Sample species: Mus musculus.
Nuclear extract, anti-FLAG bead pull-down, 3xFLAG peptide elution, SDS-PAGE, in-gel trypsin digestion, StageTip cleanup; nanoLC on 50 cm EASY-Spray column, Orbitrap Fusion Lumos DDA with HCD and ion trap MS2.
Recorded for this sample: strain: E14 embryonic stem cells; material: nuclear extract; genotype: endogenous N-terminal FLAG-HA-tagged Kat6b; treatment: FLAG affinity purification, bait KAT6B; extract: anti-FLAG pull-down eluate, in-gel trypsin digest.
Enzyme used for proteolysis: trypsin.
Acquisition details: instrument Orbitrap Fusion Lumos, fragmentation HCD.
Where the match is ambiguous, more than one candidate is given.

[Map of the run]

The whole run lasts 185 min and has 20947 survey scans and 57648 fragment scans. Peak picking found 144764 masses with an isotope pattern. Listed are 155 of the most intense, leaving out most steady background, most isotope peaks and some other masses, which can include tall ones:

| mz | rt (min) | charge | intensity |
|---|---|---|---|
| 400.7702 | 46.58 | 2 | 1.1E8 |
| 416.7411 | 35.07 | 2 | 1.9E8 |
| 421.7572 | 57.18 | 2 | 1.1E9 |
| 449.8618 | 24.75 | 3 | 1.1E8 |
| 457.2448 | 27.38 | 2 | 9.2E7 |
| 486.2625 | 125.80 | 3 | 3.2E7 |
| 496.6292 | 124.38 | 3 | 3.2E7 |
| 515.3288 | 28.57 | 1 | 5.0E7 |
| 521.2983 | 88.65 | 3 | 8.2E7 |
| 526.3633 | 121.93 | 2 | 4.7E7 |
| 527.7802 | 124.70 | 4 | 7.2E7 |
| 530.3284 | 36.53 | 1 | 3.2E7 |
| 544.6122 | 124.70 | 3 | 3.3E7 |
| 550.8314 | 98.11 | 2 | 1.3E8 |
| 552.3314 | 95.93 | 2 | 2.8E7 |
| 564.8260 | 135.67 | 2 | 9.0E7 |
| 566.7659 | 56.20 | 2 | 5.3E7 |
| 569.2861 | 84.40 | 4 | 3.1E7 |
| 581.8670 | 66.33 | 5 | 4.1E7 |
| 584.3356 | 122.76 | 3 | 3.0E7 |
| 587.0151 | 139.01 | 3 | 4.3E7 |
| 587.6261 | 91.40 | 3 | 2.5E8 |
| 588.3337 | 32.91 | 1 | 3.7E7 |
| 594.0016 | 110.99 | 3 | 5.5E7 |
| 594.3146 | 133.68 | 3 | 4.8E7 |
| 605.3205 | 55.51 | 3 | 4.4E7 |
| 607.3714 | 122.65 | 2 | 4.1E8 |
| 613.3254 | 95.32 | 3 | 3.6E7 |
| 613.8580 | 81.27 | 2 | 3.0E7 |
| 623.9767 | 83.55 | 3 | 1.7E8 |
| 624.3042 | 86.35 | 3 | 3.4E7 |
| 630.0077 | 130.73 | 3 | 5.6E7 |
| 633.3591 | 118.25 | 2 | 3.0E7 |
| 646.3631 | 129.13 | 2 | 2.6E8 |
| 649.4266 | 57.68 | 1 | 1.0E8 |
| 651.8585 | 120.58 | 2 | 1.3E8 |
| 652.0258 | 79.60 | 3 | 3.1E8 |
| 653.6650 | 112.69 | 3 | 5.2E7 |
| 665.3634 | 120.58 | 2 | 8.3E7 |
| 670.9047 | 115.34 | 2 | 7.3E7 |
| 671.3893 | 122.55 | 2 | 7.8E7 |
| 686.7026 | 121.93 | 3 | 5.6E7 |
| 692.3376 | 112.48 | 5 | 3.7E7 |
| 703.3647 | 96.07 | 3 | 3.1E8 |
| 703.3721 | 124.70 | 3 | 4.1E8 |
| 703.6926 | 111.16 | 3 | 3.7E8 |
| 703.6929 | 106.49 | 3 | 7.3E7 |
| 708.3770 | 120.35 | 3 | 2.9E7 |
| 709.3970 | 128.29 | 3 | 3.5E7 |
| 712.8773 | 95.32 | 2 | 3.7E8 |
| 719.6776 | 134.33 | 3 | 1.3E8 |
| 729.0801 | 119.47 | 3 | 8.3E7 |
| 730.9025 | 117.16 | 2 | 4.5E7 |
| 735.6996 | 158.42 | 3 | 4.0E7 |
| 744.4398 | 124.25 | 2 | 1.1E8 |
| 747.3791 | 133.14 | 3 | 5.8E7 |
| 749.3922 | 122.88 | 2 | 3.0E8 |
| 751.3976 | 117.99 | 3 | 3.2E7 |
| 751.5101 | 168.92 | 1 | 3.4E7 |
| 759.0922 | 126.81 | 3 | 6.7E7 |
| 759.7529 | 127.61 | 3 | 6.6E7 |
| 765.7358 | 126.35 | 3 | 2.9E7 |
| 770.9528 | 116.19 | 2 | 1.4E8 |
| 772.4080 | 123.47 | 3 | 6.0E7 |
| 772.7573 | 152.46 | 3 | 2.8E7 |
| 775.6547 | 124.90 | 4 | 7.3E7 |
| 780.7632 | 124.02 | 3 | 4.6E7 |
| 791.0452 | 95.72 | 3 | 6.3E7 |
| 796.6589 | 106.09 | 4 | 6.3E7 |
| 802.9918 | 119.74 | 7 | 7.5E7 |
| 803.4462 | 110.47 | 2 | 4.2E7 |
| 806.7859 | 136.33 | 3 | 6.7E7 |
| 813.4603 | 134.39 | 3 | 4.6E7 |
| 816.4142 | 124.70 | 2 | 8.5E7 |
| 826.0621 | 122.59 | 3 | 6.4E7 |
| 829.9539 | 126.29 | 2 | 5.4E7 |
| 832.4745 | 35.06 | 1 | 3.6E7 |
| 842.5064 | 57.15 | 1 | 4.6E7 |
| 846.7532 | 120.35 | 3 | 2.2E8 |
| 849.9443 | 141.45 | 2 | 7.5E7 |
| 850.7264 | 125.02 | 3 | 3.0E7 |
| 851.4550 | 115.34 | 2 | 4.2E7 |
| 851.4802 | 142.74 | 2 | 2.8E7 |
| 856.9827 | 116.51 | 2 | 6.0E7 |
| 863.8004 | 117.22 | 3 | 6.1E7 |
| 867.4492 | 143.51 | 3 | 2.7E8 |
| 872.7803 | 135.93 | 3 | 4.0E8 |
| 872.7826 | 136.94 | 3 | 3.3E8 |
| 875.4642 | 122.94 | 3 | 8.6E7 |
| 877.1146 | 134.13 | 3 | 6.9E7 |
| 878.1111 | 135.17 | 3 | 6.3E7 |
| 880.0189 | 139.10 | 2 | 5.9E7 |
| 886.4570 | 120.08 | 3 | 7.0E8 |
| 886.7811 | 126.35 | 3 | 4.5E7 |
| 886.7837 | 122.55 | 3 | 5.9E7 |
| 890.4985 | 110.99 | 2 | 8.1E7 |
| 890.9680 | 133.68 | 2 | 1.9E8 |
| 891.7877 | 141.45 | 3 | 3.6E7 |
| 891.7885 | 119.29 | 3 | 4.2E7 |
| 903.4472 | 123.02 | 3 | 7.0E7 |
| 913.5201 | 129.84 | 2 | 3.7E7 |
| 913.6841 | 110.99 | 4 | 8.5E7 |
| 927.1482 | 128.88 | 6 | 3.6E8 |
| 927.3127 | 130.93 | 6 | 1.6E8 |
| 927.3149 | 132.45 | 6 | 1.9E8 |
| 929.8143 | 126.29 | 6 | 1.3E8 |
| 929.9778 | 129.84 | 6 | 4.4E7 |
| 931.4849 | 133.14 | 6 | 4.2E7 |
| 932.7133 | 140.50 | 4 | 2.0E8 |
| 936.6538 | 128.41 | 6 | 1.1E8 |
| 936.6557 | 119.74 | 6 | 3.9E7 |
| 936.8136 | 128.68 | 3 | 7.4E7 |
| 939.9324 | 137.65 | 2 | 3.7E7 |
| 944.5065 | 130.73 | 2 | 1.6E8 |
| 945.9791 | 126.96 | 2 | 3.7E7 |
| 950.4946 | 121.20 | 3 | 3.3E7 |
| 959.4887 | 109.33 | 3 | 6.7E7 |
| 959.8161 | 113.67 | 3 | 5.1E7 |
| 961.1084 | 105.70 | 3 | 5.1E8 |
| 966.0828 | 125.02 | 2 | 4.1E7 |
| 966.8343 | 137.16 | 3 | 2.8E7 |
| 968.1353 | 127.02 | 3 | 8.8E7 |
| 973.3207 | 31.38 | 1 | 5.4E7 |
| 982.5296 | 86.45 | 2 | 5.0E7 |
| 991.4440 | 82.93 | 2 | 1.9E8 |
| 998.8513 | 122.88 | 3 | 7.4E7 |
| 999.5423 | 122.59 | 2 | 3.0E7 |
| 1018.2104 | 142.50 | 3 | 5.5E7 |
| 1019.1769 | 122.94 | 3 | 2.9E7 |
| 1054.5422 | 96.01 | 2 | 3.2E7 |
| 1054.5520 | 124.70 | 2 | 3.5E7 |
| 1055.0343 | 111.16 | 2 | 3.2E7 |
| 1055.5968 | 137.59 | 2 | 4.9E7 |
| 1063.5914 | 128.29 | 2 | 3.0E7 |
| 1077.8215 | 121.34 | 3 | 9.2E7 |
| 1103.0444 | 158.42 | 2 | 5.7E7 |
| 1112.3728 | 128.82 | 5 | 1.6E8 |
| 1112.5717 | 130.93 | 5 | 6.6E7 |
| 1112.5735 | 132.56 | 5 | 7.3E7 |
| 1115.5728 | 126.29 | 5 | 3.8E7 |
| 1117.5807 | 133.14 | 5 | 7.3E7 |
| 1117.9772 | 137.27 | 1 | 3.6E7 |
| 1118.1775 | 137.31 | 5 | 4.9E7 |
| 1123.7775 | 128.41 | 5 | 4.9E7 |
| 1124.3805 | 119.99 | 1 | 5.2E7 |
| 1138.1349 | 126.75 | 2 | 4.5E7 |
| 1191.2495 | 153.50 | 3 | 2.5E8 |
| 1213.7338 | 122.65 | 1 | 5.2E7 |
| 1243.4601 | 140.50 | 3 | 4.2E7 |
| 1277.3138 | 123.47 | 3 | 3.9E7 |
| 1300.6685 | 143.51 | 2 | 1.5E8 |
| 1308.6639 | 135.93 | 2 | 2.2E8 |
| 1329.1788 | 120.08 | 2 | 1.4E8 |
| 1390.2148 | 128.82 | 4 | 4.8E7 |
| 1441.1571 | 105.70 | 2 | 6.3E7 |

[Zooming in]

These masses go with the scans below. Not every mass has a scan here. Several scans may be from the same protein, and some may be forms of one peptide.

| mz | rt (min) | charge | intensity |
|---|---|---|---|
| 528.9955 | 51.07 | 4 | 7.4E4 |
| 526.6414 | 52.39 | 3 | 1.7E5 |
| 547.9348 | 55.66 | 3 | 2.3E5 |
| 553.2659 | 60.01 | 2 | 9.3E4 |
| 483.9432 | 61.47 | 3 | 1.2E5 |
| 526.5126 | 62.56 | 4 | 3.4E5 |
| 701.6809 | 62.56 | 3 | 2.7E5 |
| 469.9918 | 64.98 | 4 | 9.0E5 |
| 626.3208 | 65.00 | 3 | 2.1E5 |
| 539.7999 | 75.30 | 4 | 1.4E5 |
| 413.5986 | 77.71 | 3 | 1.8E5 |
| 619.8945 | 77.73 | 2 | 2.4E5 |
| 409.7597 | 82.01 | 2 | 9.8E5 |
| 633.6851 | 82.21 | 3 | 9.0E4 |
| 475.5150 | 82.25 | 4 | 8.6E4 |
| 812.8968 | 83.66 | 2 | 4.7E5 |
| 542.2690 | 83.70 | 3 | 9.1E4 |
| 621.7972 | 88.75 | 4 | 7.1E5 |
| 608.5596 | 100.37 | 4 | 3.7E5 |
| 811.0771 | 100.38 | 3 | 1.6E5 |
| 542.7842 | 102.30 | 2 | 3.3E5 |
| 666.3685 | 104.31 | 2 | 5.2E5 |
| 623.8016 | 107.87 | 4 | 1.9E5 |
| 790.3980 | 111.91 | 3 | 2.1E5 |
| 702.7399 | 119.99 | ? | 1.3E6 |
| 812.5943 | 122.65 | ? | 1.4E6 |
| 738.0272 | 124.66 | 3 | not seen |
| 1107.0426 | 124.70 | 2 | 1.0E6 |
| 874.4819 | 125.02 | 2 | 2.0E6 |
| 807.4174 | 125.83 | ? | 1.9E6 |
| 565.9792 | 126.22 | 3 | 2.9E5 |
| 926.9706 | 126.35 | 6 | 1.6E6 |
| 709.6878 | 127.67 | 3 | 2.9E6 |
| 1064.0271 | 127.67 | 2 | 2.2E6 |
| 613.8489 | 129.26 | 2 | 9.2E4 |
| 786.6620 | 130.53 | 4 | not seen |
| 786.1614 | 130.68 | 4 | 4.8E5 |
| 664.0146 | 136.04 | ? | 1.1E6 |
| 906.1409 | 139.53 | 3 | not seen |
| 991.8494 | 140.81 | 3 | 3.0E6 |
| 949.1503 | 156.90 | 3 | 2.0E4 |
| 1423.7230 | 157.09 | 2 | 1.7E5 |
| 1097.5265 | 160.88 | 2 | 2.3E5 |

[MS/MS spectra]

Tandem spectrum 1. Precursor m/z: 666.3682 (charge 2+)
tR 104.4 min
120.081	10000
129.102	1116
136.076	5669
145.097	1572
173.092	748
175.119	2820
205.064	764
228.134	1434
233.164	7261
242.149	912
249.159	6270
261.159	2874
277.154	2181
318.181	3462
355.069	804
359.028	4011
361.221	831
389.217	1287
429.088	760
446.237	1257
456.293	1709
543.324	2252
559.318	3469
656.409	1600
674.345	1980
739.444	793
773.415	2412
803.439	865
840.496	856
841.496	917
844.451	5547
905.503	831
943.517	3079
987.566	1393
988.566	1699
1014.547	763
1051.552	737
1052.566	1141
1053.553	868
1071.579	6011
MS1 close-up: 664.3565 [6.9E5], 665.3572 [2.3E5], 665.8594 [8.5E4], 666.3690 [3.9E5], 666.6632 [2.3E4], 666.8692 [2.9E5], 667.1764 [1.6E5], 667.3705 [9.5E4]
Peak assignments: 120.081: immonium F | 175.119: y1 | 228.134: int GAV | 233.164: a2 | 242.149: int LGA | 261.159: b2 | 318.181: b3 | 361.221: a4 | 389.217: b4 | 446.237: y4 | 559.318: b6 | 674.345: y6 | 773.415: b8 | 844.451: y8 | 943.517: b10 | 1014.547: y10 | 1053.553: y11-H2O | 1071.579: y11
Candidate: FLGAVAVDLGVDR [99%]
From: Small subunit processome component 20 homolog (Utp20, Q5XG71)

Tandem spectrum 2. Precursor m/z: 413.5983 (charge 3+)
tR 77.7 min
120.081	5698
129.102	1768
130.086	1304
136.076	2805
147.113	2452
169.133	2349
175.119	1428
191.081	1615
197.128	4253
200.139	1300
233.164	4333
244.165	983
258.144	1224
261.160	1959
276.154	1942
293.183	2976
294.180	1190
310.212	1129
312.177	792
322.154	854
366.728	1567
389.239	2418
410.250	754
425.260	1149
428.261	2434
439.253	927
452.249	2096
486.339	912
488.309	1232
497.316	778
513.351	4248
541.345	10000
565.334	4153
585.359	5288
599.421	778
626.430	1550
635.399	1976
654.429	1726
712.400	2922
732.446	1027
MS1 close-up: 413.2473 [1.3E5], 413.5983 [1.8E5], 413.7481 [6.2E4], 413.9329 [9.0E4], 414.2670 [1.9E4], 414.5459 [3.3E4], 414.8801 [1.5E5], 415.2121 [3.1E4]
Peak assignments: 129.102: y1-H2O | 130.086: y1-NH3 | 147.113: y1 | 258.144: y2-H2O | 276.154: y2 | 293.183: y5++ | 310.212: int LPV | 389.239: y3 | 410.250: b4-H2O | 428.261: b4 | 439.253: int PVIE | 488.309: y4 | 513.351: a5 | 541.345: b5 | 585.359: y5 | 626.430: a6 | 654.429: b6
Candidate: RLGTLLPVIEK [99%]
From: Small subunit processome component 20 homolog (Utp20, Q5XG71)

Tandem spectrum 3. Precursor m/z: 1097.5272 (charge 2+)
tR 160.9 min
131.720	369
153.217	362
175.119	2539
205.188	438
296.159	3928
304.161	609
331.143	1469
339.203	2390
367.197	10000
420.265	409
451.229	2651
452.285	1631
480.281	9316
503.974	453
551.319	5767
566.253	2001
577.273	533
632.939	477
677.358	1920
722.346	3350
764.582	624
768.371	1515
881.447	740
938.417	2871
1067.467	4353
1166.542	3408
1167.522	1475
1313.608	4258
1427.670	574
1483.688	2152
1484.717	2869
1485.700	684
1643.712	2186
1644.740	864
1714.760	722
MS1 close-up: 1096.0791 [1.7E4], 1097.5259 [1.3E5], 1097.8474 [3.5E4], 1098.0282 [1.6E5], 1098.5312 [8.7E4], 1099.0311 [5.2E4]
Peak assignments: 175.119: y1 | 296.159: b3 | 304.161: y2 | 331.143: int C[Carbamidomethyl]GL | 339.203: a4 | 367.197: b4 | 451.229: y3 | 452.285: a5 | 480.281: b5 | 551.319: b6 | 566.253: y4 | 722.346: y6 | 768.371: b8 | 881.447: b9 | 938.417: y8 | 1067.467: y9 | 1166.542: y10 | 1313.608: y11 | 1483.688: y13 | 1643.712: y14 | 1714.760: y15
Candidate: [Gln->pyro-Glu]-QLAALAC[Carbamidomethyl]GLFVESEGVDFER [99%]
From: Small subunit processome component 20 homolog (Utp20, Q5XG71)

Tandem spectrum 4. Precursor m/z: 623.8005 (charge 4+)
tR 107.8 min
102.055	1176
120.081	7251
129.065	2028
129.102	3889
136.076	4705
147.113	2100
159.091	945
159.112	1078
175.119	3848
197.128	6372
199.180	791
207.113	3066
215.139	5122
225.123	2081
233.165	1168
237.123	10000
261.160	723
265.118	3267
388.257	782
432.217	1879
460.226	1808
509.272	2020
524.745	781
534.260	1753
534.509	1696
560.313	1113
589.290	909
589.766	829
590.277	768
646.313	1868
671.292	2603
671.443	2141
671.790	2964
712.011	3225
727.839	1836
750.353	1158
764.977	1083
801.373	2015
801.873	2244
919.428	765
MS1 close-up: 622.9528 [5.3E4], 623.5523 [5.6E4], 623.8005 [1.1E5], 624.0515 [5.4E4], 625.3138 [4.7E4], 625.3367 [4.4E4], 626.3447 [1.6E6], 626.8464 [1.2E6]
Peak assignments: 102.055: a1 | 120.081: immonium F | 175.119: y1 | 215.139: a2 | 225.123: b2-H2O | 432.217: y4 | 460.226: y8++ | 524.745: y9++ | 534.260: y18++++ | 534.509: y18++++ isotope | 560.313: y5 | 712.011: y18+++ | 750.353: y19+++ | 801.373: y7-NH3
Candidate: EIDPENFKDIIEETEEKAADR as its M+1 isotope [90%]
From: Small subunit processome component 20 homolog (Utp20, Q5XG71)

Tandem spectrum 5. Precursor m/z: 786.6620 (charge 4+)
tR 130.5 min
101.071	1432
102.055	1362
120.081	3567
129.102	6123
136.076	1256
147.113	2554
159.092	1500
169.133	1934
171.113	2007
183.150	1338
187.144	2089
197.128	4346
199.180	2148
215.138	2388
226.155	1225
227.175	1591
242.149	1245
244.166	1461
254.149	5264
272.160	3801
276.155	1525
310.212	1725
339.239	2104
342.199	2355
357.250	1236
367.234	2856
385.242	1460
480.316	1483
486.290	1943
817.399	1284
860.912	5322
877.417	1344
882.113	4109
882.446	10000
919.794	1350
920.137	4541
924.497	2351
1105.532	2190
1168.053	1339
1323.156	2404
Peak assignments: 102.055: immonium E | 120.081: immonium F | 129.102: y1-H2O | 147.113: y1 | 169.133: int PV-CO | 171.113: b2 | 187.144: int TL-CO | 197.128: int PV | 199.180: int LL-CO | 215.138: int TL | 227.175: int LL | 244.166: a3 | 254.149: b3-H2O | 272.160: b3 | 276.155: y2 | 310.212: int LPV | 342.199: int VIE | 357.250: a4 | 367.234: b4-H2O | 385.242: b4 | 480.316: b5-H2O | 860.912: y14++ | 877.417: y7 | 882.113: y22+++ | 882.446: y22+++ isotope | 919.794: y23+++ | 920.137: y23+++ isotope | 1105.532: y9 | 1168.053: y19++
Candidate: LGTLLPVIEKEIDPENFKDIIEETEEK as its M+2 isotope [75%]; or LGTLLPVIEKEIDPEN[Deamidated]FKDIIEETEEK as its M+1 isotope [10%]
From: Small subunit processome component 20 homolog (Utp20, Q5XG71)

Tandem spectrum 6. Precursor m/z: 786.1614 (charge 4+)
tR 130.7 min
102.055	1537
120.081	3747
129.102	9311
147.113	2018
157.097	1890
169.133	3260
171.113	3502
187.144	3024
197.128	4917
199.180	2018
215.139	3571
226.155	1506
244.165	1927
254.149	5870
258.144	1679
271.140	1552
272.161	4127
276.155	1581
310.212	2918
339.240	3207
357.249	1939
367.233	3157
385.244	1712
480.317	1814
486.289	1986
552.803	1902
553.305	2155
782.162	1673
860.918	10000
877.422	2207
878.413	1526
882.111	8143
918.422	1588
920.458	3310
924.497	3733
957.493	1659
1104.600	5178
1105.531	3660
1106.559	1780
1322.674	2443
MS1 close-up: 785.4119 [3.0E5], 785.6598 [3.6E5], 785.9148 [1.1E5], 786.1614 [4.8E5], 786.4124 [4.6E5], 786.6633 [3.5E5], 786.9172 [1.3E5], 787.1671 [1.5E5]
Peak assignments: 102.055: immonium E | 120.081: immonium F | 129.102: y1-H2O | 147.113: y1 | 169.133: int PV-CO | 171.113: b2 | 187.144: int TL-CO | 197.128: int PV | 215.139: int TL | 244.165: a3 | 254.149: b3-H2O | 258.144: y2-H2O | 272.161: b3 | 276.155: y2 | 310.212: int LPV | 357.249: a4 | 367.233: b4-H2O | 385.244: b4 | 480.317: b5-H2O | 860.918: y14++ | 877.422: y7 | 882.111: y22+++ | 918.422: y15++ | 957.493: y24+++ | 1105.531: y9 | 1322.674: y22++
Candidate: LGTLLPVIEKEIDPENFKDIIEETEEK [90%]
From: Small subunit processome component 20 homolog (Utp20, Q5XG71)

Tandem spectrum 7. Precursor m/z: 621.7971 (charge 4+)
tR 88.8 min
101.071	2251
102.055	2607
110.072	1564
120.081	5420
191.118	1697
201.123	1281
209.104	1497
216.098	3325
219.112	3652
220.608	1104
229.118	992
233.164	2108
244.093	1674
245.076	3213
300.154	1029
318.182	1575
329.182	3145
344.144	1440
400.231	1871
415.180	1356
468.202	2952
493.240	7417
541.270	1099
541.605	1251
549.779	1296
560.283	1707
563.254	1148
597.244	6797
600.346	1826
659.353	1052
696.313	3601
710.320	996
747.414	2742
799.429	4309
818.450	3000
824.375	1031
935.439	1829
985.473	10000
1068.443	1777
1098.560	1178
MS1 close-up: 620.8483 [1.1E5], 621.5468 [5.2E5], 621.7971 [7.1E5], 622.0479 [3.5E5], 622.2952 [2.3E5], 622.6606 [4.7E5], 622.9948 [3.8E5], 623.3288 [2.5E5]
Peak assignments: 101.071: immonium Q | 102.055: immonium E | 110.072: immonium H | 120.081: immonium F | 191.118: int AF-CO | 201.123: int VE-CO | 209.104: b2 | 216.098: int QD-CO | 219.112: int AF | 229.118: int VE | 244.093: int QD | 245.076: int DE | 300.154: int EVA | 318.182: int VAF | 344.144: int DEV | 415.180: int DEVA | 468.202: b4 | 493.240: y8++ | 541.270: y9-NH3++ | 549.779: y9++ | 560.283: y4 | 563.254: int PNDVH | 597.244: b5 | 659.353: y5 | 696.313: b6 | 824.375: b7 | 985.473: y8 | 1068.443: b9 | 1098.560: y9
Candidate: HAC[Carbamidomethyl]VEVQDEVAFIPNDVHFEK as its M+1 isotope [99%]
From: DNA mismatch repair protein Msh2 (Msh2, P43247)

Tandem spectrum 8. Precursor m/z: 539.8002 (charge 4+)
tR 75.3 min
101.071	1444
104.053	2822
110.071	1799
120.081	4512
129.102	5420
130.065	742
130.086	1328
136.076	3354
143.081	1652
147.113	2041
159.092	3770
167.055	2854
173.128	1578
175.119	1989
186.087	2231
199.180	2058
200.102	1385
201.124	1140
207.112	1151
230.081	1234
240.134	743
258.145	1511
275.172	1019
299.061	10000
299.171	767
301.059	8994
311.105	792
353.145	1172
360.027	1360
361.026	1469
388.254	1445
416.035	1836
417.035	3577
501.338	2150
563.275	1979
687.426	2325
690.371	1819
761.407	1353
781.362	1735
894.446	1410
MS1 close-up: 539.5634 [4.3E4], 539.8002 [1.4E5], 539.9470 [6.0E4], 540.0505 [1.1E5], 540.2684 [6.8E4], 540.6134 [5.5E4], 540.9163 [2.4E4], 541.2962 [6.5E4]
Peak assignments: 101.071: immonium Q | 104.053: immonium M | 129.102: y1-H2O | 130.086: y1-NH3 | 147.113: y1 | 159.092: immonium W | 240.134: b2-H2O | 258.145: b2 | 275.172: y2 | 388.254: y3 | 501.338: y4 | 687.426: y5
Candidate: EKKEEPSKPATLMWLIQK [90%]
From: Small subunit processome component 20 homolog (Utp20, Q5XG71)

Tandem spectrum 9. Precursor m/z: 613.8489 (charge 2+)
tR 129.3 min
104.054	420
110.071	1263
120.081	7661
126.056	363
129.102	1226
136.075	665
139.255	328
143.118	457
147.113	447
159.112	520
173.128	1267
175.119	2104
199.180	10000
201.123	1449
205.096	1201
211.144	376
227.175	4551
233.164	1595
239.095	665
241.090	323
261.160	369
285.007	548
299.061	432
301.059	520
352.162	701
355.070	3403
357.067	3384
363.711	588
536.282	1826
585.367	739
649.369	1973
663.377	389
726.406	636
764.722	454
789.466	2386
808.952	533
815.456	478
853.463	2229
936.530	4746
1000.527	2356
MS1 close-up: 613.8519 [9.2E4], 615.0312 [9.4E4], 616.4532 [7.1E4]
Peak assignments: 104.054: immonium M | 120.081: immonium F | 175.119: y1 | 199.180: a2 | 205.096: int FG | 227.175: b2 | 233.164: int LF-CO | 261.160: int LF | 536.282: y4 | 585.367: y5-CH4SO | 649.369: y5 | 789.466: y7-CH4SO | 853.463: y7 | 936.530: y8-CH4SO | 1000.527: y8
Candidate: LLFGFLTLM[Oxidation]R [98%]
From: Small subunit processome component 20 homolog (Utp20, Q5XG71)

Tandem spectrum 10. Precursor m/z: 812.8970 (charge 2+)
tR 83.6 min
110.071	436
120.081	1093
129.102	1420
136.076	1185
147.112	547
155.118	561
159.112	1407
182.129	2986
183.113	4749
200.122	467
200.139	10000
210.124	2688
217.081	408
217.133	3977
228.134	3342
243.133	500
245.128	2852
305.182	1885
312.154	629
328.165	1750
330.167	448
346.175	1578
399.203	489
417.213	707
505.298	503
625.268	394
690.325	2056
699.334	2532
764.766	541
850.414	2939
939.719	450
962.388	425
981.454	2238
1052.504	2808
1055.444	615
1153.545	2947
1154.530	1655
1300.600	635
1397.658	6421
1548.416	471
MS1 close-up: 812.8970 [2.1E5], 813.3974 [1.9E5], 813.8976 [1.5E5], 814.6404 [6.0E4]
Peak assignments: 120.081: immonium F | 129.102: y1-H2O | 147.112: y1 | 200.139: a2 | 210.124: b2-H2O | 217.081: int SE | 217.133: int PF-CO | 228.134: b2 | 245.128: int PF | 305.182: y3 | 312.154: int ESI-H2O | 328.165: int PFT-H2O | 330.167: int ESI | 346.175: int PFT | 417.213: int PFTA | 505.298: y5 | 690.325: y13-H2O++ | 699.334: y13++ | 850.414: y8 | 981.454: y9 | 1153.545: y11 | 1300.600: y12 | 1397.658: y13
Candidate: QVPFTAMSEESISAK [99%]
From: DNA mismatch repair protein Msh2 (Msh2, P43247)

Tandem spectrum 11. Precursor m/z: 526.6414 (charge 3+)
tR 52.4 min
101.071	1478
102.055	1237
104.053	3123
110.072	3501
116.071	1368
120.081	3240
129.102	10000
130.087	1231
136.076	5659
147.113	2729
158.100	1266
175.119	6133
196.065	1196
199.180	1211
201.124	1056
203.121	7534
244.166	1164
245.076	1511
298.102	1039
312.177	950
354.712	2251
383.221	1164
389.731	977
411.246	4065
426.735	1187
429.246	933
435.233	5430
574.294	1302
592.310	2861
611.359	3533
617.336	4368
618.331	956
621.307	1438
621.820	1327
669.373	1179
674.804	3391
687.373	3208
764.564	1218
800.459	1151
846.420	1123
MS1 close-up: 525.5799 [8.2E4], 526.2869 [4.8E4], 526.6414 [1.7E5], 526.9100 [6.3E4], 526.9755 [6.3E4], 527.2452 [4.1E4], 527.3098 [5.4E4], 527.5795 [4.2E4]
Peak assignments: 101.071: immonium Q | 110.072: immonium H | 175.119: y1 | 389.731: b7++ | 574.294: y5 | 669.373: y6-H2O | 687.373: y6 | 800.459: y7
Candidate: KIVATHQLLGDVQR [90%]
From: PHD finger protein 20 (Phf20, Q8BLG0)

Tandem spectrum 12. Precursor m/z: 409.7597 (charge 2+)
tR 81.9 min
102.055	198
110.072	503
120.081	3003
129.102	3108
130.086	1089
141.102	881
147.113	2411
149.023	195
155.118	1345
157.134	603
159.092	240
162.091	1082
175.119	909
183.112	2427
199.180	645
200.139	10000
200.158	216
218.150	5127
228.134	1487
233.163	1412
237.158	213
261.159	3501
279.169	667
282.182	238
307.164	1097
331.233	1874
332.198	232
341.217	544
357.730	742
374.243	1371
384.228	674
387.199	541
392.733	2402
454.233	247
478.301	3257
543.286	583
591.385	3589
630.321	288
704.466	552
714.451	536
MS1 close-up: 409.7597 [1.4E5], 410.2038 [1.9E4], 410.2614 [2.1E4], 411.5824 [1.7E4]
Peak assignments: 120.081: immonium F | 129.102: y1-H2O | 130.086: y1-NH3 | 147.113: y1 | 200.139: a2 | 218.150: y2 | 228.134: b2 | 233.163: int LF-CO | 261.159: int LF | 331.233: y3 | 332.198: int FIA | 341.217: b3 | 374.243: int LLF | 478.301: y4 | 591.385: y5 | 704.466: y6
Candidate: NLLFIAK [99%]
From: Small subunit processome component 20 homolog (Utp20, Q5XG71)

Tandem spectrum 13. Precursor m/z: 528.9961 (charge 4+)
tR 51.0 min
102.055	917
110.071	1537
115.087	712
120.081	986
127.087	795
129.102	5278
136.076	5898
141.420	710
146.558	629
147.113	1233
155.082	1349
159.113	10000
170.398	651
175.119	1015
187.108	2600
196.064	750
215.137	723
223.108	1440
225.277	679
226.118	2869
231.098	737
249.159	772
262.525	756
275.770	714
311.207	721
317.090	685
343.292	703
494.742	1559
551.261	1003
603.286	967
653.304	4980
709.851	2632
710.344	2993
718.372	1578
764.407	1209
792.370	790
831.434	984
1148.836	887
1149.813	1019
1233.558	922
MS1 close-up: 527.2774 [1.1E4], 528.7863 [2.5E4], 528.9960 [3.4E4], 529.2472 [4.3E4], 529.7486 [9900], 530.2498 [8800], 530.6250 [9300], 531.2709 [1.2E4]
Peak assignments: 102.055: immonium E | 110.071: immonium H | 136.076: immonium Y | 159.113: a2 | 175.119: y1 | 187.108: b2 | 215.137: int IT | 494.742: y7++ | 653.304: y10++ | 709.851: y11++
Candidate: SVEESYITSEHC[Carbamidomethyl]YQKPR [90%]
From: PHD finger protein 20 (Phf20, Q8BLG0)

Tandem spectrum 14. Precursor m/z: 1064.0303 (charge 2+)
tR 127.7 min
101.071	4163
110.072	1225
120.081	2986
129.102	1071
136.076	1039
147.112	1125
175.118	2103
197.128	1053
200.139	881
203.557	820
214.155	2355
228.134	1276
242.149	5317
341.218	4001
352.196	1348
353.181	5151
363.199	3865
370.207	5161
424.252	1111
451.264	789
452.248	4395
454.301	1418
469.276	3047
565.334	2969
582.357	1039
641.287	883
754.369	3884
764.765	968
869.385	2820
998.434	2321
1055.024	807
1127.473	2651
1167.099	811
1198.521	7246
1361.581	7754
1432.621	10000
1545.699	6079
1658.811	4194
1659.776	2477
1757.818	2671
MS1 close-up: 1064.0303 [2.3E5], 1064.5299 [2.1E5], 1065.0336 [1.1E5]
Peak assignments: 101.071: a1 | 136.076: immonium Y | 175.118: y1 | 200.139: int QV-CO | 214.155: a2 | 228.134: int QV | 242.149: b2 | 341.218: int LQV | 352.196: b3-H2O | 353.181: b3-NH3 | 363.199: y3 | 370.207: b3 | 451.264: b4-H2O | 452.248: b4-NH3 | 454.301: int LQVL | 469.276: b4 | 565.334: b5-NH3 | 582.357: b5 | 641.287: y5 | 754.369: y6 | 869.385: y7 | 998.434: y8 | 1055.024: precursor-H2O++ | 1127.473: y9 | 1198.521: y10 | 1361.581: y11 | 1432.621: y12 | 1545.699: y13
Candidate: QLQVLLAYAEEDIYDTSR [99%]
From: Small subunit processome component 20 homolog (Utp20, Q5XG71)

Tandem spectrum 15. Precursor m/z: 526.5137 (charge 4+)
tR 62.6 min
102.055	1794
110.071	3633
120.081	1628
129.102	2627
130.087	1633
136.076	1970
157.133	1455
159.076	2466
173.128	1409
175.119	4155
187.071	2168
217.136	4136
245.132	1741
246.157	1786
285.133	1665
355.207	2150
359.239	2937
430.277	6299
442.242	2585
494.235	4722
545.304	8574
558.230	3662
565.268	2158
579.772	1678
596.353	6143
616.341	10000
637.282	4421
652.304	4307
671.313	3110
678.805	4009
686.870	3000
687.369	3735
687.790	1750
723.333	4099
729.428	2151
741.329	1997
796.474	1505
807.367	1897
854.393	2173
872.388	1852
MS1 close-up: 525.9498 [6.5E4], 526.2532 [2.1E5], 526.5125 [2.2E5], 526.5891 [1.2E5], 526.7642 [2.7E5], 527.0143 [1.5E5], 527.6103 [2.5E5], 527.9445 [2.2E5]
Peak assignments: 102.055: immonium E | 175.119: y1 | 246.157: y2 | 359.239: y3 | 430.277: y4 | 442.242: b4 | 545.304: y5 | 579.772: b10++ | 616.341: y6 | 637.282: b11++ | 678.805: b12-H2O++ | 729.428: y7
Candidate: RGEVKDSEEQDTLADALAR [99%]
From: Small subunit processome component 20 homolog (Utp20, Q5XG71)

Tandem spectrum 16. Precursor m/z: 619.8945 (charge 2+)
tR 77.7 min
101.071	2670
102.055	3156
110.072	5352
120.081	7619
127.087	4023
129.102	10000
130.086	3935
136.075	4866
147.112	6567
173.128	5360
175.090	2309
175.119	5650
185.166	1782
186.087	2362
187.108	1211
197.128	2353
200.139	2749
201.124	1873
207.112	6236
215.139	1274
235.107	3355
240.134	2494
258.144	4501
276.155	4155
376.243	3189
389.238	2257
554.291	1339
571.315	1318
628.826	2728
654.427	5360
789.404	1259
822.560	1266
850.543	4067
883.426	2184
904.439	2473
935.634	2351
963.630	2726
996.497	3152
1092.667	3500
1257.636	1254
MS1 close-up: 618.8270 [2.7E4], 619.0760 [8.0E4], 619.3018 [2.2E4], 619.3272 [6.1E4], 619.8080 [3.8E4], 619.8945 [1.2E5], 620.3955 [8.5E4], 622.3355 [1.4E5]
The same neutral mass as scan 2, in a different charge state and at about the same time. Recurring here: that scan's b6, y1, y2 and y3.
Peak assignments: 102.055: immonium E | 129.102: y1-H2O | 130.086: y1-NH3 | 147.112: y1 | 258.144: y2-H2O | 276.155: y2 | 376.243: b7++ | 389.238: y3 | 654.427: b6 | 850.543: b8 | 935.634: a9 | 963.630: b9 | 1092.667: b10
Candidate: RLGTLLPVIEK [99%]
From: Small subunit processome component 20 homolog (Utp20, Q5XG71)

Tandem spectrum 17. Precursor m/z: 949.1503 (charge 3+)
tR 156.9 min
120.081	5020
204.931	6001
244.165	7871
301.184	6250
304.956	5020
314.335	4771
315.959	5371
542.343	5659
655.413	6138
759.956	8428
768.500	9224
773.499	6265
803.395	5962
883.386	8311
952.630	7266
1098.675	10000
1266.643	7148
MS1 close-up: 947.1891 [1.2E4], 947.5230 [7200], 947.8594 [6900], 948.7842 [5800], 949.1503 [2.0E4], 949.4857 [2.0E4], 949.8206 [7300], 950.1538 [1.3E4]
Peak assignments: 120.081: immonium F | 244.165: y2 | 301.184: y3 | 655.413: y6 | 768.500: y7 | 952.630: y9
Candidate: LGLC[Carbamidomethyl]EFPENDQFSNLEALLIQIGPK [60%]
From: DNA mismatch repair protein Msh2 (Msh2, P43247), if the peptide is right

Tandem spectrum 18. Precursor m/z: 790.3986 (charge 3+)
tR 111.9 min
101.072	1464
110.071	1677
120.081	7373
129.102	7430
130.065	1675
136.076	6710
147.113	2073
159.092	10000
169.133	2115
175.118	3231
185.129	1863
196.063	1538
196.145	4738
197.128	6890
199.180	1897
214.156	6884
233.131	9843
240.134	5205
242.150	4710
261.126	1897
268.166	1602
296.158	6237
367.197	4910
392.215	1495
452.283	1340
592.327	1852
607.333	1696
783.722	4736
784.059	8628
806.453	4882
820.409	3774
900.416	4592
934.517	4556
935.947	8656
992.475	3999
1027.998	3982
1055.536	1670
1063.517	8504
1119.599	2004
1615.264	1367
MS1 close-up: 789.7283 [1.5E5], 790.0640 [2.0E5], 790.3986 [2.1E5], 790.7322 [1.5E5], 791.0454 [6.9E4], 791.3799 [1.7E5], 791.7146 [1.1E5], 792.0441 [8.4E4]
Peak assignments: 101.072: a1 | 120.081: immonium F | 175.118: y1 | 185.129: int LA | 214.156: a2 | 242.150: b2 | 296.158: b3-NH3 | 367.197: b4-NH3 | 607.333: y4 | 783.722: precursor-H2O+++ | 784.059: precursor-NH3+++ | 820.409: y14++ | 900.416: y15++ | 935.947: y16++ | 992.475: y17++ | 1027.998: y18++ | 1063.517: y19++
Candidate: QLAALAC[Carbamidomethyl]GLFVESEGVDFERR as its M+2 isotope [90%]
From: Small subunit processome component 20 homolog (Utp20, Q5XG71)

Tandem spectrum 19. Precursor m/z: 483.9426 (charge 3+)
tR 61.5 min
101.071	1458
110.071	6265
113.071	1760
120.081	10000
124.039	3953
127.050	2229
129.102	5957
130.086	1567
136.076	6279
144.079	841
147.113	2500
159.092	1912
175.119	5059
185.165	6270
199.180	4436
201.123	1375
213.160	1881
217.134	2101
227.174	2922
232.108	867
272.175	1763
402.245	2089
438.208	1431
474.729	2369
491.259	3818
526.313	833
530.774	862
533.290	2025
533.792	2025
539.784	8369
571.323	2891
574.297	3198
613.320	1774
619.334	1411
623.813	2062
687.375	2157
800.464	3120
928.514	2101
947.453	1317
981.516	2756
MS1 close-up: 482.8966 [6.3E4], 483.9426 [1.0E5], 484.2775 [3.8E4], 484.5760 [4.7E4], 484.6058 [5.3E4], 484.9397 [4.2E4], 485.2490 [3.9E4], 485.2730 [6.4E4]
Relative to scan 11, the neutral mass is about 128.10 Da lighter. Recurring here: that scan's y1, y5, y6 and y7.
Peak assignments: 101.071: immonium Q | 110.071: immonium H | 175.119: y1 | 185.165: a2 | 213.160: b2 | 402.245: y3 | 438.208: int ATHQ | 533.290: y9++ | 533.792: y9++ isotope | 574.297: y5 | 619.334: y11++ | 687.375: y6 | 800.464: y7 | 928.514: y8
Candidate: IVATHQLLGDVQR [99%]
From: PHD finger protein 20 (Phf20, Q8BLG0)

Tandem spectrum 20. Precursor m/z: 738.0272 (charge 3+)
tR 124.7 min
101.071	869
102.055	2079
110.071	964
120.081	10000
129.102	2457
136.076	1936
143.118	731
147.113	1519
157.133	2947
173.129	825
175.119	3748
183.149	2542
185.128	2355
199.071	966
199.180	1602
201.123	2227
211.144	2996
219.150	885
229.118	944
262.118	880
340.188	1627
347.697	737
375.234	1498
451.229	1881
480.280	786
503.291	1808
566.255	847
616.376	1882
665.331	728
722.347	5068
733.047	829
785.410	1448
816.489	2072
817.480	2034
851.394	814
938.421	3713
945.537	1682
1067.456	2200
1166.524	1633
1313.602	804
Peak assignments: 101.071: a1 | 102.055: immonium E | 120.081: immonium F | 157.133: int LA-CO | 175.119: y1 | 185.128: int LA | 201.123: int VE-CO | 229.118: int VE | 451.229: y3 | 480.280: b5-NH3 | 566.255: y4 | 665.331: y5 | 722.347: y6 | 785.410: b8 | 851.394: y7 | 938.421: y8 | 1067.456: y9 | 1166.524: y10 | 1313.602: y11
Candidate: QLAALAC[Carbamidomethyl]GLFVESEGVDFER as its M+1 isotope [98%]
From: Small subunit processome component 20 homolog (Utp20, Q5XG71)

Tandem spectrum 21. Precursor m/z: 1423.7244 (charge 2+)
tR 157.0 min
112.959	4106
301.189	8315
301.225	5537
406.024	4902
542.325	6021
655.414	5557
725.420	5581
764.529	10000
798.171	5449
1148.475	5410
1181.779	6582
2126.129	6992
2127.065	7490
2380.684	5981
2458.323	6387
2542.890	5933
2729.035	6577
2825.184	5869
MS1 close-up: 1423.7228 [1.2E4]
Peak assignments: 301.189: y3 | 542.325: y5 | 655.414: y6 | 2126.129: y19
Candidate: LGLC[Carbamidomethyl]EFPENDQFSNLEALLIQIGPK as its M+1 isotope [60%]
From: DNA mismatch repair protein Msh2 (Msh2, P43247), if the peptide is right

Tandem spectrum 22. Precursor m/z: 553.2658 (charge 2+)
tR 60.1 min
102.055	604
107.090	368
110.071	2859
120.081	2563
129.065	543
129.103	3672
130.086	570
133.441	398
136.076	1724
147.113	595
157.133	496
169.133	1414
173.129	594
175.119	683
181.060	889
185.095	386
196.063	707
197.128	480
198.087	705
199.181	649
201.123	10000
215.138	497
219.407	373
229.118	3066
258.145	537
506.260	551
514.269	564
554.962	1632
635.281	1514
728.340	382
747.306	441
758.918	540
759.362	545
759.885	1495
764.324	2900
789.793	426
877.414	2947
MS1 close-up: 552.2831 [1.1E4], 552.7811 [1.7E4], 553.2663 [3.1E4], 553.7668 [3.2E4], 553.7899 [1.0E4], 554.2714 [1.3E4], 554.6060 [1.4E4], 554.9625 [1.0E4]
Peak assignments: 102.055: immonium E | 129.103: y1-H2O | 130.086: y1-NH3 | 147.113: y1 | 201.123: a2 | 229.118: b2 | 258.145: y2-H2O | 635.281: y5 | 747.306: y6-NH3 | 764.324: y6 | 877.414: y7
Candidate: DIIEETEEK [98%]
From: Small subunit processome component 20 homolog (Utp20, Q5XG71)

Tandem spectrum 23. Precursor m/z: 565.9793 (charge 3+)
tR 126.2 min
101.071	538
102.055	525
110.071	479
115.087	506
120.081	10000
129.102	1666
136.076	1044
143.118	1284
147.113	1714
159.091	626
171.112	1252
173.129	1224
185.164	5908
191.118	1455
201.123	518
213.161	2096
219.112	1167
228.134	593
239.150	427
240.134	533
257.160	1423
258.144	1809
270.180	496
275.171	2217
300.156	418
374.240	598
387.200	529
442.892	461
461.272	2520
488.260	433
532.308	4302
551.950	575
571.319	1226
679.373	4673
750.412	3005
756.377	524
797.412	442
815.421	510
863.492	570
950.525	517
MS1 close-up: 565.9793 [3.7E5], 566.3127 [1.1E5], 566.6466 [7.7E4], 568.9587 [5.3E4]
Peak assignments: 101.071: immonium Q | 102.055: immonium E | 120.081: immonium F | 129.102: y1-H2O | 143.118: int GL-CO | 147.113: y1 | 171.112: int GL | 173.129: int SL-CO | 185.164: a2 | 191.118: int AF-CO | 201.123: int SL | 213.161: b2 | 219.112: int AF | 228.134: int VQ | 257.160: y2-H2O | 258.144: y2-NH3 | 270.180: b3 | 275.171: y2 | 300.156: int GLE | 374.240: y3 | 461.272: y4 | 532.308: y5 | 679.373: y6 | 750.412: y7 | 815.421: b8-H2O | 863.492: y8 | 950.525: y9
Candidate: LVGLESFSLAFASVQK [99%]
From: Small subunit processome component 20 homolog (Utp20, Q5XG71)

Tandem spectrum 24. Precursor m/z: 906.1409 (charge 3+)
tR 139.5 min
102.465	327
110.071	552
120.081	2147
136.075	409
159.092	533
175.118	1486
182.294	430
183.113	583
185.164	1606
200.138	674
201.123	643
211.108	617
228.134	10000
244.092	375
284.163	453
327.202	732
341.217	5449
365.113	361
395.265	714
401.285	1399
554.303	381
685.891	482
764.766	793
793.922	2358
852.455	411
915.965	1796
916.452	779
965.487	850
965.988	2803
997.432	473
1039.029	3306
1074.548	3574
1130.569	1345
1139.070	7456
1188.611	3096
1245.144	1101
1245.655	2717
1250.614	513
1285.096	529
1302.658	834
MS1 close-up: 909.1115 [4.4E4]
Peak assignments: 120.081: immonium F | 175.118: y1 | 183.113: int SL-H2O | 200.138: a2 | 201.123: int SL | 211.108: b2-NH3 | 228.134: b2 | 327.202: int NLV | 341.217: b3 | 401.285: y3 | 685.891: y11++ | 793.922: y13++ | 915.965: b16++ | 965.487: y16++ | 1039.029: y17++ | 1074.548: y18++ | 1130.569: b10 | 1139.070: y19++ | 1188.611: y20++ | 1245.144: y21++ | 1245.655: y21++ isotope
Candidate: LNLVEAFVEDSELRQSLQEDLLR [99%]
From: DNA mismatch repair protein Msh2 (Msh2, P43247)

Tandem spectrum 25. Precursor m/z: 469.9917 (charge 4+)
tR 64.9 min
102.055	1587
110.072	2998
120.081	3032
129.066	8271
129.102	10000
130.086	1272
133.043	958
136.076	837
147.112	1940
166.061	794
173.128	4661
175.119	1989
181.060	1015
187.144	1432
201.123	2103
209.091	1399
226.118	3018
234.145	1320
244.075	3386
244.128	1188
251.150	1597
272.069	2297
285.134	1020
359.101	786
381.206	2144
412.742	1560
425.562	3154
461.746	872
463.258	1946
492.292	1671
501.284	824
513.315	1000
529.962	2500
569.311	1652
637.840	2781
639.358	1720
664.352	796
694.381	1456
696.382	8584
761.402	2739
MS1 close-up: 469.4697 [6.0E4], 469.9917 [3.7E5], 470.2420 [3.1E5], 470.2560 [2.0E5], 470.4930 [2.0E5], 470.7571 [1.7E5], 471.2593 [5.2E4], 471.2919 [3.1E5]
Peak assignments: 102.055: a1 | 110.072: immonium H | 120.081: immonium F | 129.102: y1-H2O | 130.086: y1-NH3 | 133.043: immonium C(cam) | 147.112: y1 | 234.145: y2 | 272.069: b2-H2O | 359.101: b3-H2O | 381.206: y7++ | 425.562: y11+++ | 463.258: y12+++ | 529.962: y14+++ | 569.311: y10++ | 637.840: y11++ | 664.352: y6 | 694.381: y12++ | 761.402: y7
Candidate: EC[Carbamidomethyl]SIIHFTKPSETLSK [99%]
From: Small subunit processome component 20 homolog (Utp20, Q5XG71)

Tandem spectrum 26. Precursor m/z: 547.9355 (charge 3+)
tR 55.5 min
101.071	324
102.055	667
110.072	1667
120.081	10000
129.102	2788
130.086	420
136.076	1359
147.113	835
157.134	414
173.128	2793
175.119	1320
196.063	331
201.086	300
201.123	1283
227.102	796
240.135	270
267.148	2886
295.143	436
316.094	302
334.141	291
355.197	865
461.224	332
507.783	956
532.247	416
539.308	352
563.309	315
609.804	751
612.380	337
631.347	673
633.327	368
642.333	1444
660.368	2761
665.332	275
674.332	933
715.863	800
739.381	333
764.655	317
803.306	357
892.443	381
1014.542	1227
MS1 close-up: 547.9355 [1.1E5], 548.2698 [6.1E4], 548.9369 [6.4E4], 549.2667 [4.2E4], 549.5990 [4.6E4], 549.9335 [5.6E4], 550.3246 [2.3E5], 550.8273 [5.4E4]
Peak assignments: 102.055: immonium E | 120.081: immonium F | 173.128: int TV-CO | 175.119: y1 | 201.123: int TV | 227.102: int PE | 267.148: a2 | 295.143: b2 | 334.141: int FEG | 355.197: int PEK | 507.783: y9++ | 563.309: y5 | 609.804: y11++ | 642.333: y12-CH4SO++ | 660.368: y6 | 665.332: y12-H2O++ | 674.332: y12++ | 1014.542: y9
Candidate: FFEGM[Oxidation]PEKPSTTVR [90%]
From: DNA mismatch repair protein Msh2 (Msh2, P43247)

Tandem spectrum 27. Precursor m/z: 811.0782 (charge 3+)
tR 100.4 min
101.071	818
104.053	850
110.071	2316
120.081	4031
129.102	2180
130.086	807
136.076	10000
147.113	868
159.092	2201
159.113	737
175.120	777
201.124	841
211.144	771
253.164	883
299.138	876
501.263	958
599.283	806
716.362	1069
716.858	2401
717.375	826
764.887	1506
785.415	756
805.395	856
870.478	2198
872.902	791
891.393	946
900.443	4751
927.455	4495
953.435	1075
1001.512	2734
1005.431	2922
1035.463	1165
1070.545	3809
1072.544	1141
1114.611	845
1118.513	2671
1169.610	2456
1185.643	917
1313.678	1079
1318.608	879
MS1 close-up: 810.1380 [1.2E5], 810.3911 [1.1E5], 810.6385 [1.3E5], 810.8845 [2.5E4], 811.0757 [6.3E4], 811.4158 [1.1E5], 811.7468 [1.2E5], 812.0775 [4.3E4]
Peak assignments: 101.071: immonium Q | 104.053: immonium M | 110.071: immonium H | 120.081: immonium F | 136.076: immonium Y | 175.120: y1 | 253.164: b2-NH3 | 501.263: b8++ | 599.283: y5 | 805.395: precursor-NH3+++ | 870.478: b7 | 891.393: y7 | 1001.512: b8 | 1005.431: y8 | 1114.611: b9 | 1118.513: y9 | 1185.643: b10 | 1313.678: b11
Candidate: LRPNLEFMLAQLNYEHETGR [90%]
From: Small subunit processome component 20 homolog (Utp20, Q5XG71)

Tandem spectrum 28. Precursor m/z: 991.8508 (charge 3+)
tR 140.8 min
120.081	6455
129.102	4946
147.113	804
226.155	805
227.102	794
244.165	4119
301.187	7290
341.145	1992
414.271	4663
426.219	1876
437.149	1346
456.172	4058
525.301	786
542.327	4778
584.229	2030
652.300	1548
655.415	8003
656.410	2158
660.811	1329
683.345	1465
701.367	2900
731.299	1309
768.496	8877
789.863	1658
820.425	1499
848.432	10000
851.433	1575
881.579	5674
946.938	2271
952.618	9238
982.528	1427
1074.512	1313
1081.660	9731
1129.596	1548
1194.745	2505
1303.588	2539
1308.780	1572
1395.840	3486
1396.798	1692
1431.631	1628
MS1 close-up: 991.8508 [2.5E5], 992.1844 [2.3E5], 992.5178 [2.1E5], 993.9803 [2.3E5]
Peak assignments: 120.081: immonium F | 129.102: y1-H2O | 147.113: y1 | 226.155: y2-H2O | 227.102: int PE | 244.165: y2 | 301.187: y3 | 341.145: int PEN | 414.271: y4 | 437.149: int C[Carbamidomethyl]EF | 456.172: int PEND | 525.301: y5-NH3 | 542.327: y5 | 584.229: int PENDQ | 652.300: b11++ | 655.415: y6 | 683.345: b6-H2O | 701.367: b6 | 731.299: int PENDQF | 768.496: y7 | 789.863: b13++ | 848.432: b7 | 881.579: y8 | 946.938: b16++ | 952.618: y9 | 1074.512: b9 | 1081.660: y10 | 1194.745: y11 | 1303.588: b11 | 1308.780: y12 | 1395.840: y13
Candidate: KLGLC[Carbamidomethyl]EFPENDQFSNLEALLIQIGPK [99%]
From: DNA mismatch repair protein Msh2 (Msh2, P43247)

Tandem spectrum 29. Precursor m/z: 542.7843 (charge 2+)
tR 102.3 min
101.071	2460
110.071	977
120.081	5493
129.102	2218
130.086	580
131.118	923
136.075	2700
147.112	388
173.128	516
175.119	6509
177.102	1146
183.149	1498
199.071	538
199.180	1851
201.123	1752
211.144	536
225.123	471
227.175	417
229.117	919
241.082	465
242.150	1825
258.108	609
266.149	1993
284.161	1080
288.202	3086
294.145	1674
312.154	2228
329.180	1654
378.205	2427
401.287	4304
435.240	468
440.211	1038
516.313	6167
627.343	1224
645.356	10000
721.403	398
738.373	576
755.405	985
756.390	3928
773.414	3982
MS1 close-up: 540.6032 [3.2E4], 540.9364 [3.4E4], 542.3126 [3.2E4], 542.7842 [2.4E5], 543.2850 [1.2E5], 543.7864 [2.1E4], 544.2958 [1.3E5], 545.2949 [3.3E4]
Peak assignments: 101.071: immonium Q | 173.128: int SL-CO | 175.119: y1 | 199.071: b2 | 199.180: int LL-CO | 201.123: int SL | 227.175: int LL | 229.117: int DL | 242.150: int LQ | 258.108: int QE | 284.161: a3 | 288.202: y2 | 294.145: b3-H2O | 312.154: b3 | 329.180: int SLQ | 378.205: y6-H2O++ | 401.287: y3 | 435.240: y7-NH3++ | 440.211: b4 | 516.313: y4 | 627.343: y5-H2O | 645.356: y5 | 755.405: y6-H2O | 756.390: y6-NH3 | 773.414: y6
Candidate: [Gln->pyro-Glu]-QSLQEDLLR [99%]
From: DNA mismatch repair protein Msh2 (Msh2, P43247)

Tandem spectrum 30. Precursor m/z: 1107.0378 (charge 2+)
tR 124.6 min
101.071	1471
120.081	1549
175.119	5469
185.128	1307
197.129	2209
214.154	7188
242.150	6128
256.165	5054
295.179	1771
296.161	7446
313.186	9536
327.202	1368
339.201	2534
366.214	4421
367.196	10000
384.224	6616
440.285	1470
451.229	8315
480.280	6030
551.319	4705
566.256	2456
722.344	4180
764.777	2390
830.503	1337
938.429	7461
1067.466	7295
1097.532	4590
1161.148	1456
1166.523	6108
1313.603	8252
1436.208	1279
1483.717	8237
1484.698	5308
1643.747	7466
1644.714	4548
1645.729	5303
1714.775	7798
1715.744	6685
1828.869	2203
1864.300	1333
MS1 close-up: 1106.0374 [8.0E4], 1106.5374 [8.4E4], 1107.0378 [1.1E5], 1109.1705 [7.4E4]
Peak assignments: 101.071: a1 | 120.081: immonium F | 175.119: y1 | 185.128: int LA | 214.154: a2 | 242.150: b2 | 256.165: int LAA | 295.179: b3-H2O | 296.161: b3-NH3 | 313.186: b3 | 327.202: int AALA | 366.214: b4-H2O | 367.196: b4-NH3 | 384.224: b4 | 451.229: y3 | 480.280: b5-NH3 | 551.319: b6-NH3 | 566.256: y4 | 722.344: y6 | 938.429: y8 | 1067.466: y9 | 1097.532: precursor-NH3++ | 1166.523: y10 | 1313.603: y11 | 1483.717: y13 | 1643.747: y14 | 1714.775: y15
Candidate: QLAALAC[Carbamidomethyl]GLFVESEGVDFER as its M+2 isotope [99%]
From: Small subunit processome component 20 homolog (Utp20, Q5XG71)

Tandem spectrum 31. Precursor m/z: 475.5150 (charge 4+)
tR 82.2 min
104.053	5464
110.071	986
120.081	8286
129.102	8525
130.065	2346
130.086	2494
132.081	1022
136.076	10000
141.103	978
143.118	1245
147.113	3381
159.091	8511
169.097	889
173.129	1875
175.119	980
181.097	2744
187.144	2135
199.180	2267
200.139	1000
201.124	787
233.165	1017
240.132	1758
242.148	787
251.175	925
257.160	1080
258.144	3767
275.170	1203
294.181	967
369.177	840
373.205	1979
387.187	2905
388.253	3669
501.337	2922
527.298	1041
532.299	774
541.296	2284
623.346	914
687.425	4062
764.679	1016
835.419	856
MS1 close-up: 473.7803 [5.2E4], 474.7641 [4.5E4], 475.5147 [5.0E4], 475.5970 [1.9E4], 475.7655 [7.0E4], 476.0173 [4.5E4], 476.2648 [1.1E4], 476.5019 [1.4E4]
Compared with scan 8, the neutral mass is about 257.14 Da lighter. Shared peaks include scan 8's y1, y2, y3, y4 and y5.
Peak assignments: 104.053: immonium M | 129.102: y1-H2O | 130.086: y1-NH3 | 141.103: int PA-CO | 147.113: y1 | 159.091: immonium W | 169.097: int PA | 240.132: b2-H2O | 242.148: int IQ | 251.175: y4++ | 257.160: y2-H2O | 258.144: b2 | 275.170: y2 | 369.177: b3-H2O | 387.187: b3 | 388.253: y3 | 501.337: y4 | 532.299: b10-H2O++ | 541.296: b10++ | 687.425: y5
Candidate: KEEPSKPATLMWLIQK [99%]
From: Small subunit processome component 20 homolog (Utp20, Q5XG71)

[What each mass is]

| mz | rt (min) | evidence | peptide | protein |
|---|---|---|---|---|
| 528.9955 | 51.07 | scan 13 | SVEESYITSEHC[Carbamidomethyl]YQKPR | Phf20 |
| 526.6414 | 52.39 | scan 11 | KIVATHQLLGDVQR | Phf20 |
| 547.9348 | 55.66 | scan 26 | FFEGM[Oxidation]PEKPSTTVR | Msh2 |
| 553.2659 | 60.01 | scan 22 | DIIEETEEK | Utp20 |
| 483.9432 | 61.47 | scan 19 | IVATHQLLGDVQR | Phf20 |
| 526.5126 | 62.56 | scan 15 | RGEVKDSEEQDTLADALAR | Utp20 |
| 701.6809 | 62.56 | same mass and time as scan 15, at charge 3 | RGEVKDSEEQDTLADALAR | Utp20 |
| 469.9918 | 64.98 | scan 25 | EC[Carbamidomethyl]SIIHFTKPSETLSK | Utp20 |
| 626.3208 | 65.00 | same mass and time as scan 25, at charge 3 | EC[Carbamidomethyl]SIIHFTKPSETLSK | Utp20 |
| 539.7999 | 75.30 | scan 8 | EKKEEPSKPATLMWLIQK | Utp20 |
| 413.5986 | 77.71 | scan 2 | RLGTLLPVIEK | Utp20 |
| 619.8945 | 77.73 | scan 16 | RLGTLLPVIEK | Utp20 |
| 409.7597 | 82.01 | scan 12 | NLLFIAK | Utp20 |
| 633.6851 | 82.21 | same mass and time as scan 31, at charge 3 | KEEPSKPATLMWLIQK | Utp20 |
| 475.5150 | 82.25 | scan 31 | KEEPSKPATLMWLIQK | Utp20 |
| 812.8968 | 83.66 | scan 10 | QVPFTAMSEESISAK | Msh2 |
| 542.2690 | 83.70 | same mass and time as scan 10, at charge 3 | QVPFTAMSEESISAK | Msh2 |
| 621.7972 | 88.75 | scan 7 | HAC[Carbamidomethyl]VEVQDEVAFIPNDVHFEK as its M+1 isotope | Msh2 |
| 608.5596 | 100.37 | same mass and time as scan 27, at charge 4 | LRPNLEFMLAQLNYEHETGR | Utp20 |
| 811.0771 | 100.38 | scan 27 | LRPNLEFMLAQLNYEHETGR | Utp20 |
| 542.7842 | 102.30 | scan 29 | [Gln->pyro-Glu]-QSLQEDLLR | Msh2 |
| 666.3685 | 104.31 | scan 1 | FLGAVAVDLGVDR | Utp20 |
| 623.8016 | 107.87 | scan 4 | EIDPENFKDIIEETEEKAADR as its M+1 isotope | Utp20 |
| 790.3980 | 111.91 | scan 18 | QLAALAC[Carbamidomethyl]GLFVESEGVDFERR as its M+2 isotope | Utp20 |
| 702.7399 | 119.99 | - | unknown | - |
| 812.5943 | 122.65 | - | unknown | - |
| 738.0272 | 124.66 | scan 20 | QLAALAC[Carbamidomethyl]GLFVESEGVDFER as its M+1 isotope | Utp20 |
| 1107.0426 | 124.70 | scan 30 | QLAALAC[Carbamidomethyl]GLFVESEGVDFER as its M+2 isotope | Utp20 |
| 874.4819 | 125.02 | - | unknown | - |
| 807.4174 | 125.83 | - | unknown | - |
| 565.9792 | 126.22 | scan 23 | LVGLESFSLAFASVQK | Utp20 |
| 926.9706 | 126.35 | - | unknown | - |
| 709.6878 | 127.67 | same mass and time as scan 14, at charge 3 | QLQVLLAYAEEDIYDTSR | Utp20 |
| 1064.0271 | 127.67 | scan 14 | QLQVLLAYAEEDIYDTSR | Utp20 |
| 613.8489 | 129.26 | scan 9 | LLFGFLTLM[Oxidation]R | Utp20 |
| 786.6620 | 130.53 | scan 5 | LGTLLPVIEKEIDPENFKDIIEETEEK as its M+2 isotope (uncertain) | Utp20 |
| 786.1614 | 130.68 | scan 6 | LGTLLPVIEKEIDPENFKDIIEETEEK | Utp20 |
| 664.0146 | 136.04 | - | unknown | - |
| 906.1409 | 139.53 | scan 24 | LNLVEAFVEDSELRQSLQEDLLR | Msh2 |
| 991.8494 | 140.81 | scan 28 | KLGLC[Carbamidomethyl]EFPENDQFSNLEALLIQIGPK | Msh2 |
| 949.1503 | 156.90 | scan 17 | LGLC[Carbamidomethyl]EFPENDQFSNLEALLIQIGPK (uncertain) | Msh2, if the peptide is right |
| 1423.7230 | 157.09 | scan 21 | LGLC[Carbamidomethyl]EFPENDQFSNLEALLIQIGPK as its M+1 isotope (uncertain) | Msh2, if the peptide is right |
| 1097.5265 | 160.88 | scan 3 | [Gln->pyro-Glu]-QLAALAC[Carbamidomethyl]GLFVESEGVDFER | Utp20 |

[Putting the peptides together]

- Scans 1, 2, 3, 4, 5, 6, 8, 9, 12, 14, 15, 16, 18, 20, 22, 23, 25, 27, 30 and 31: 16 peptides of Small subunit processome component 20 homolog (Utp20, Q5XG71). These scans cover residues 2203-2220, 2281-2300, 2382-2443, 2448-2463, 2556-2562, 2575-2593, 2611-2628, 2653-2665 and 2706-2721 of its 2788 residues.
- Scans 7, 10, 24, 26, 28 and 29: 6 peptides of DNA mismatch repair protein Msh2 (Msh2, P43247). These scans cover residues 22-35, 172-197, 360-382, 639-659 and 893-907 of its 935 residues. Scans 17 and 21 may belong here too.
- Scans 11, 13 and 19: 3 peptides of PHD finger protein 20 (Phf20, Q8BLG0). These scans cover residues 741-754 and 827-843 of its 1010 residues.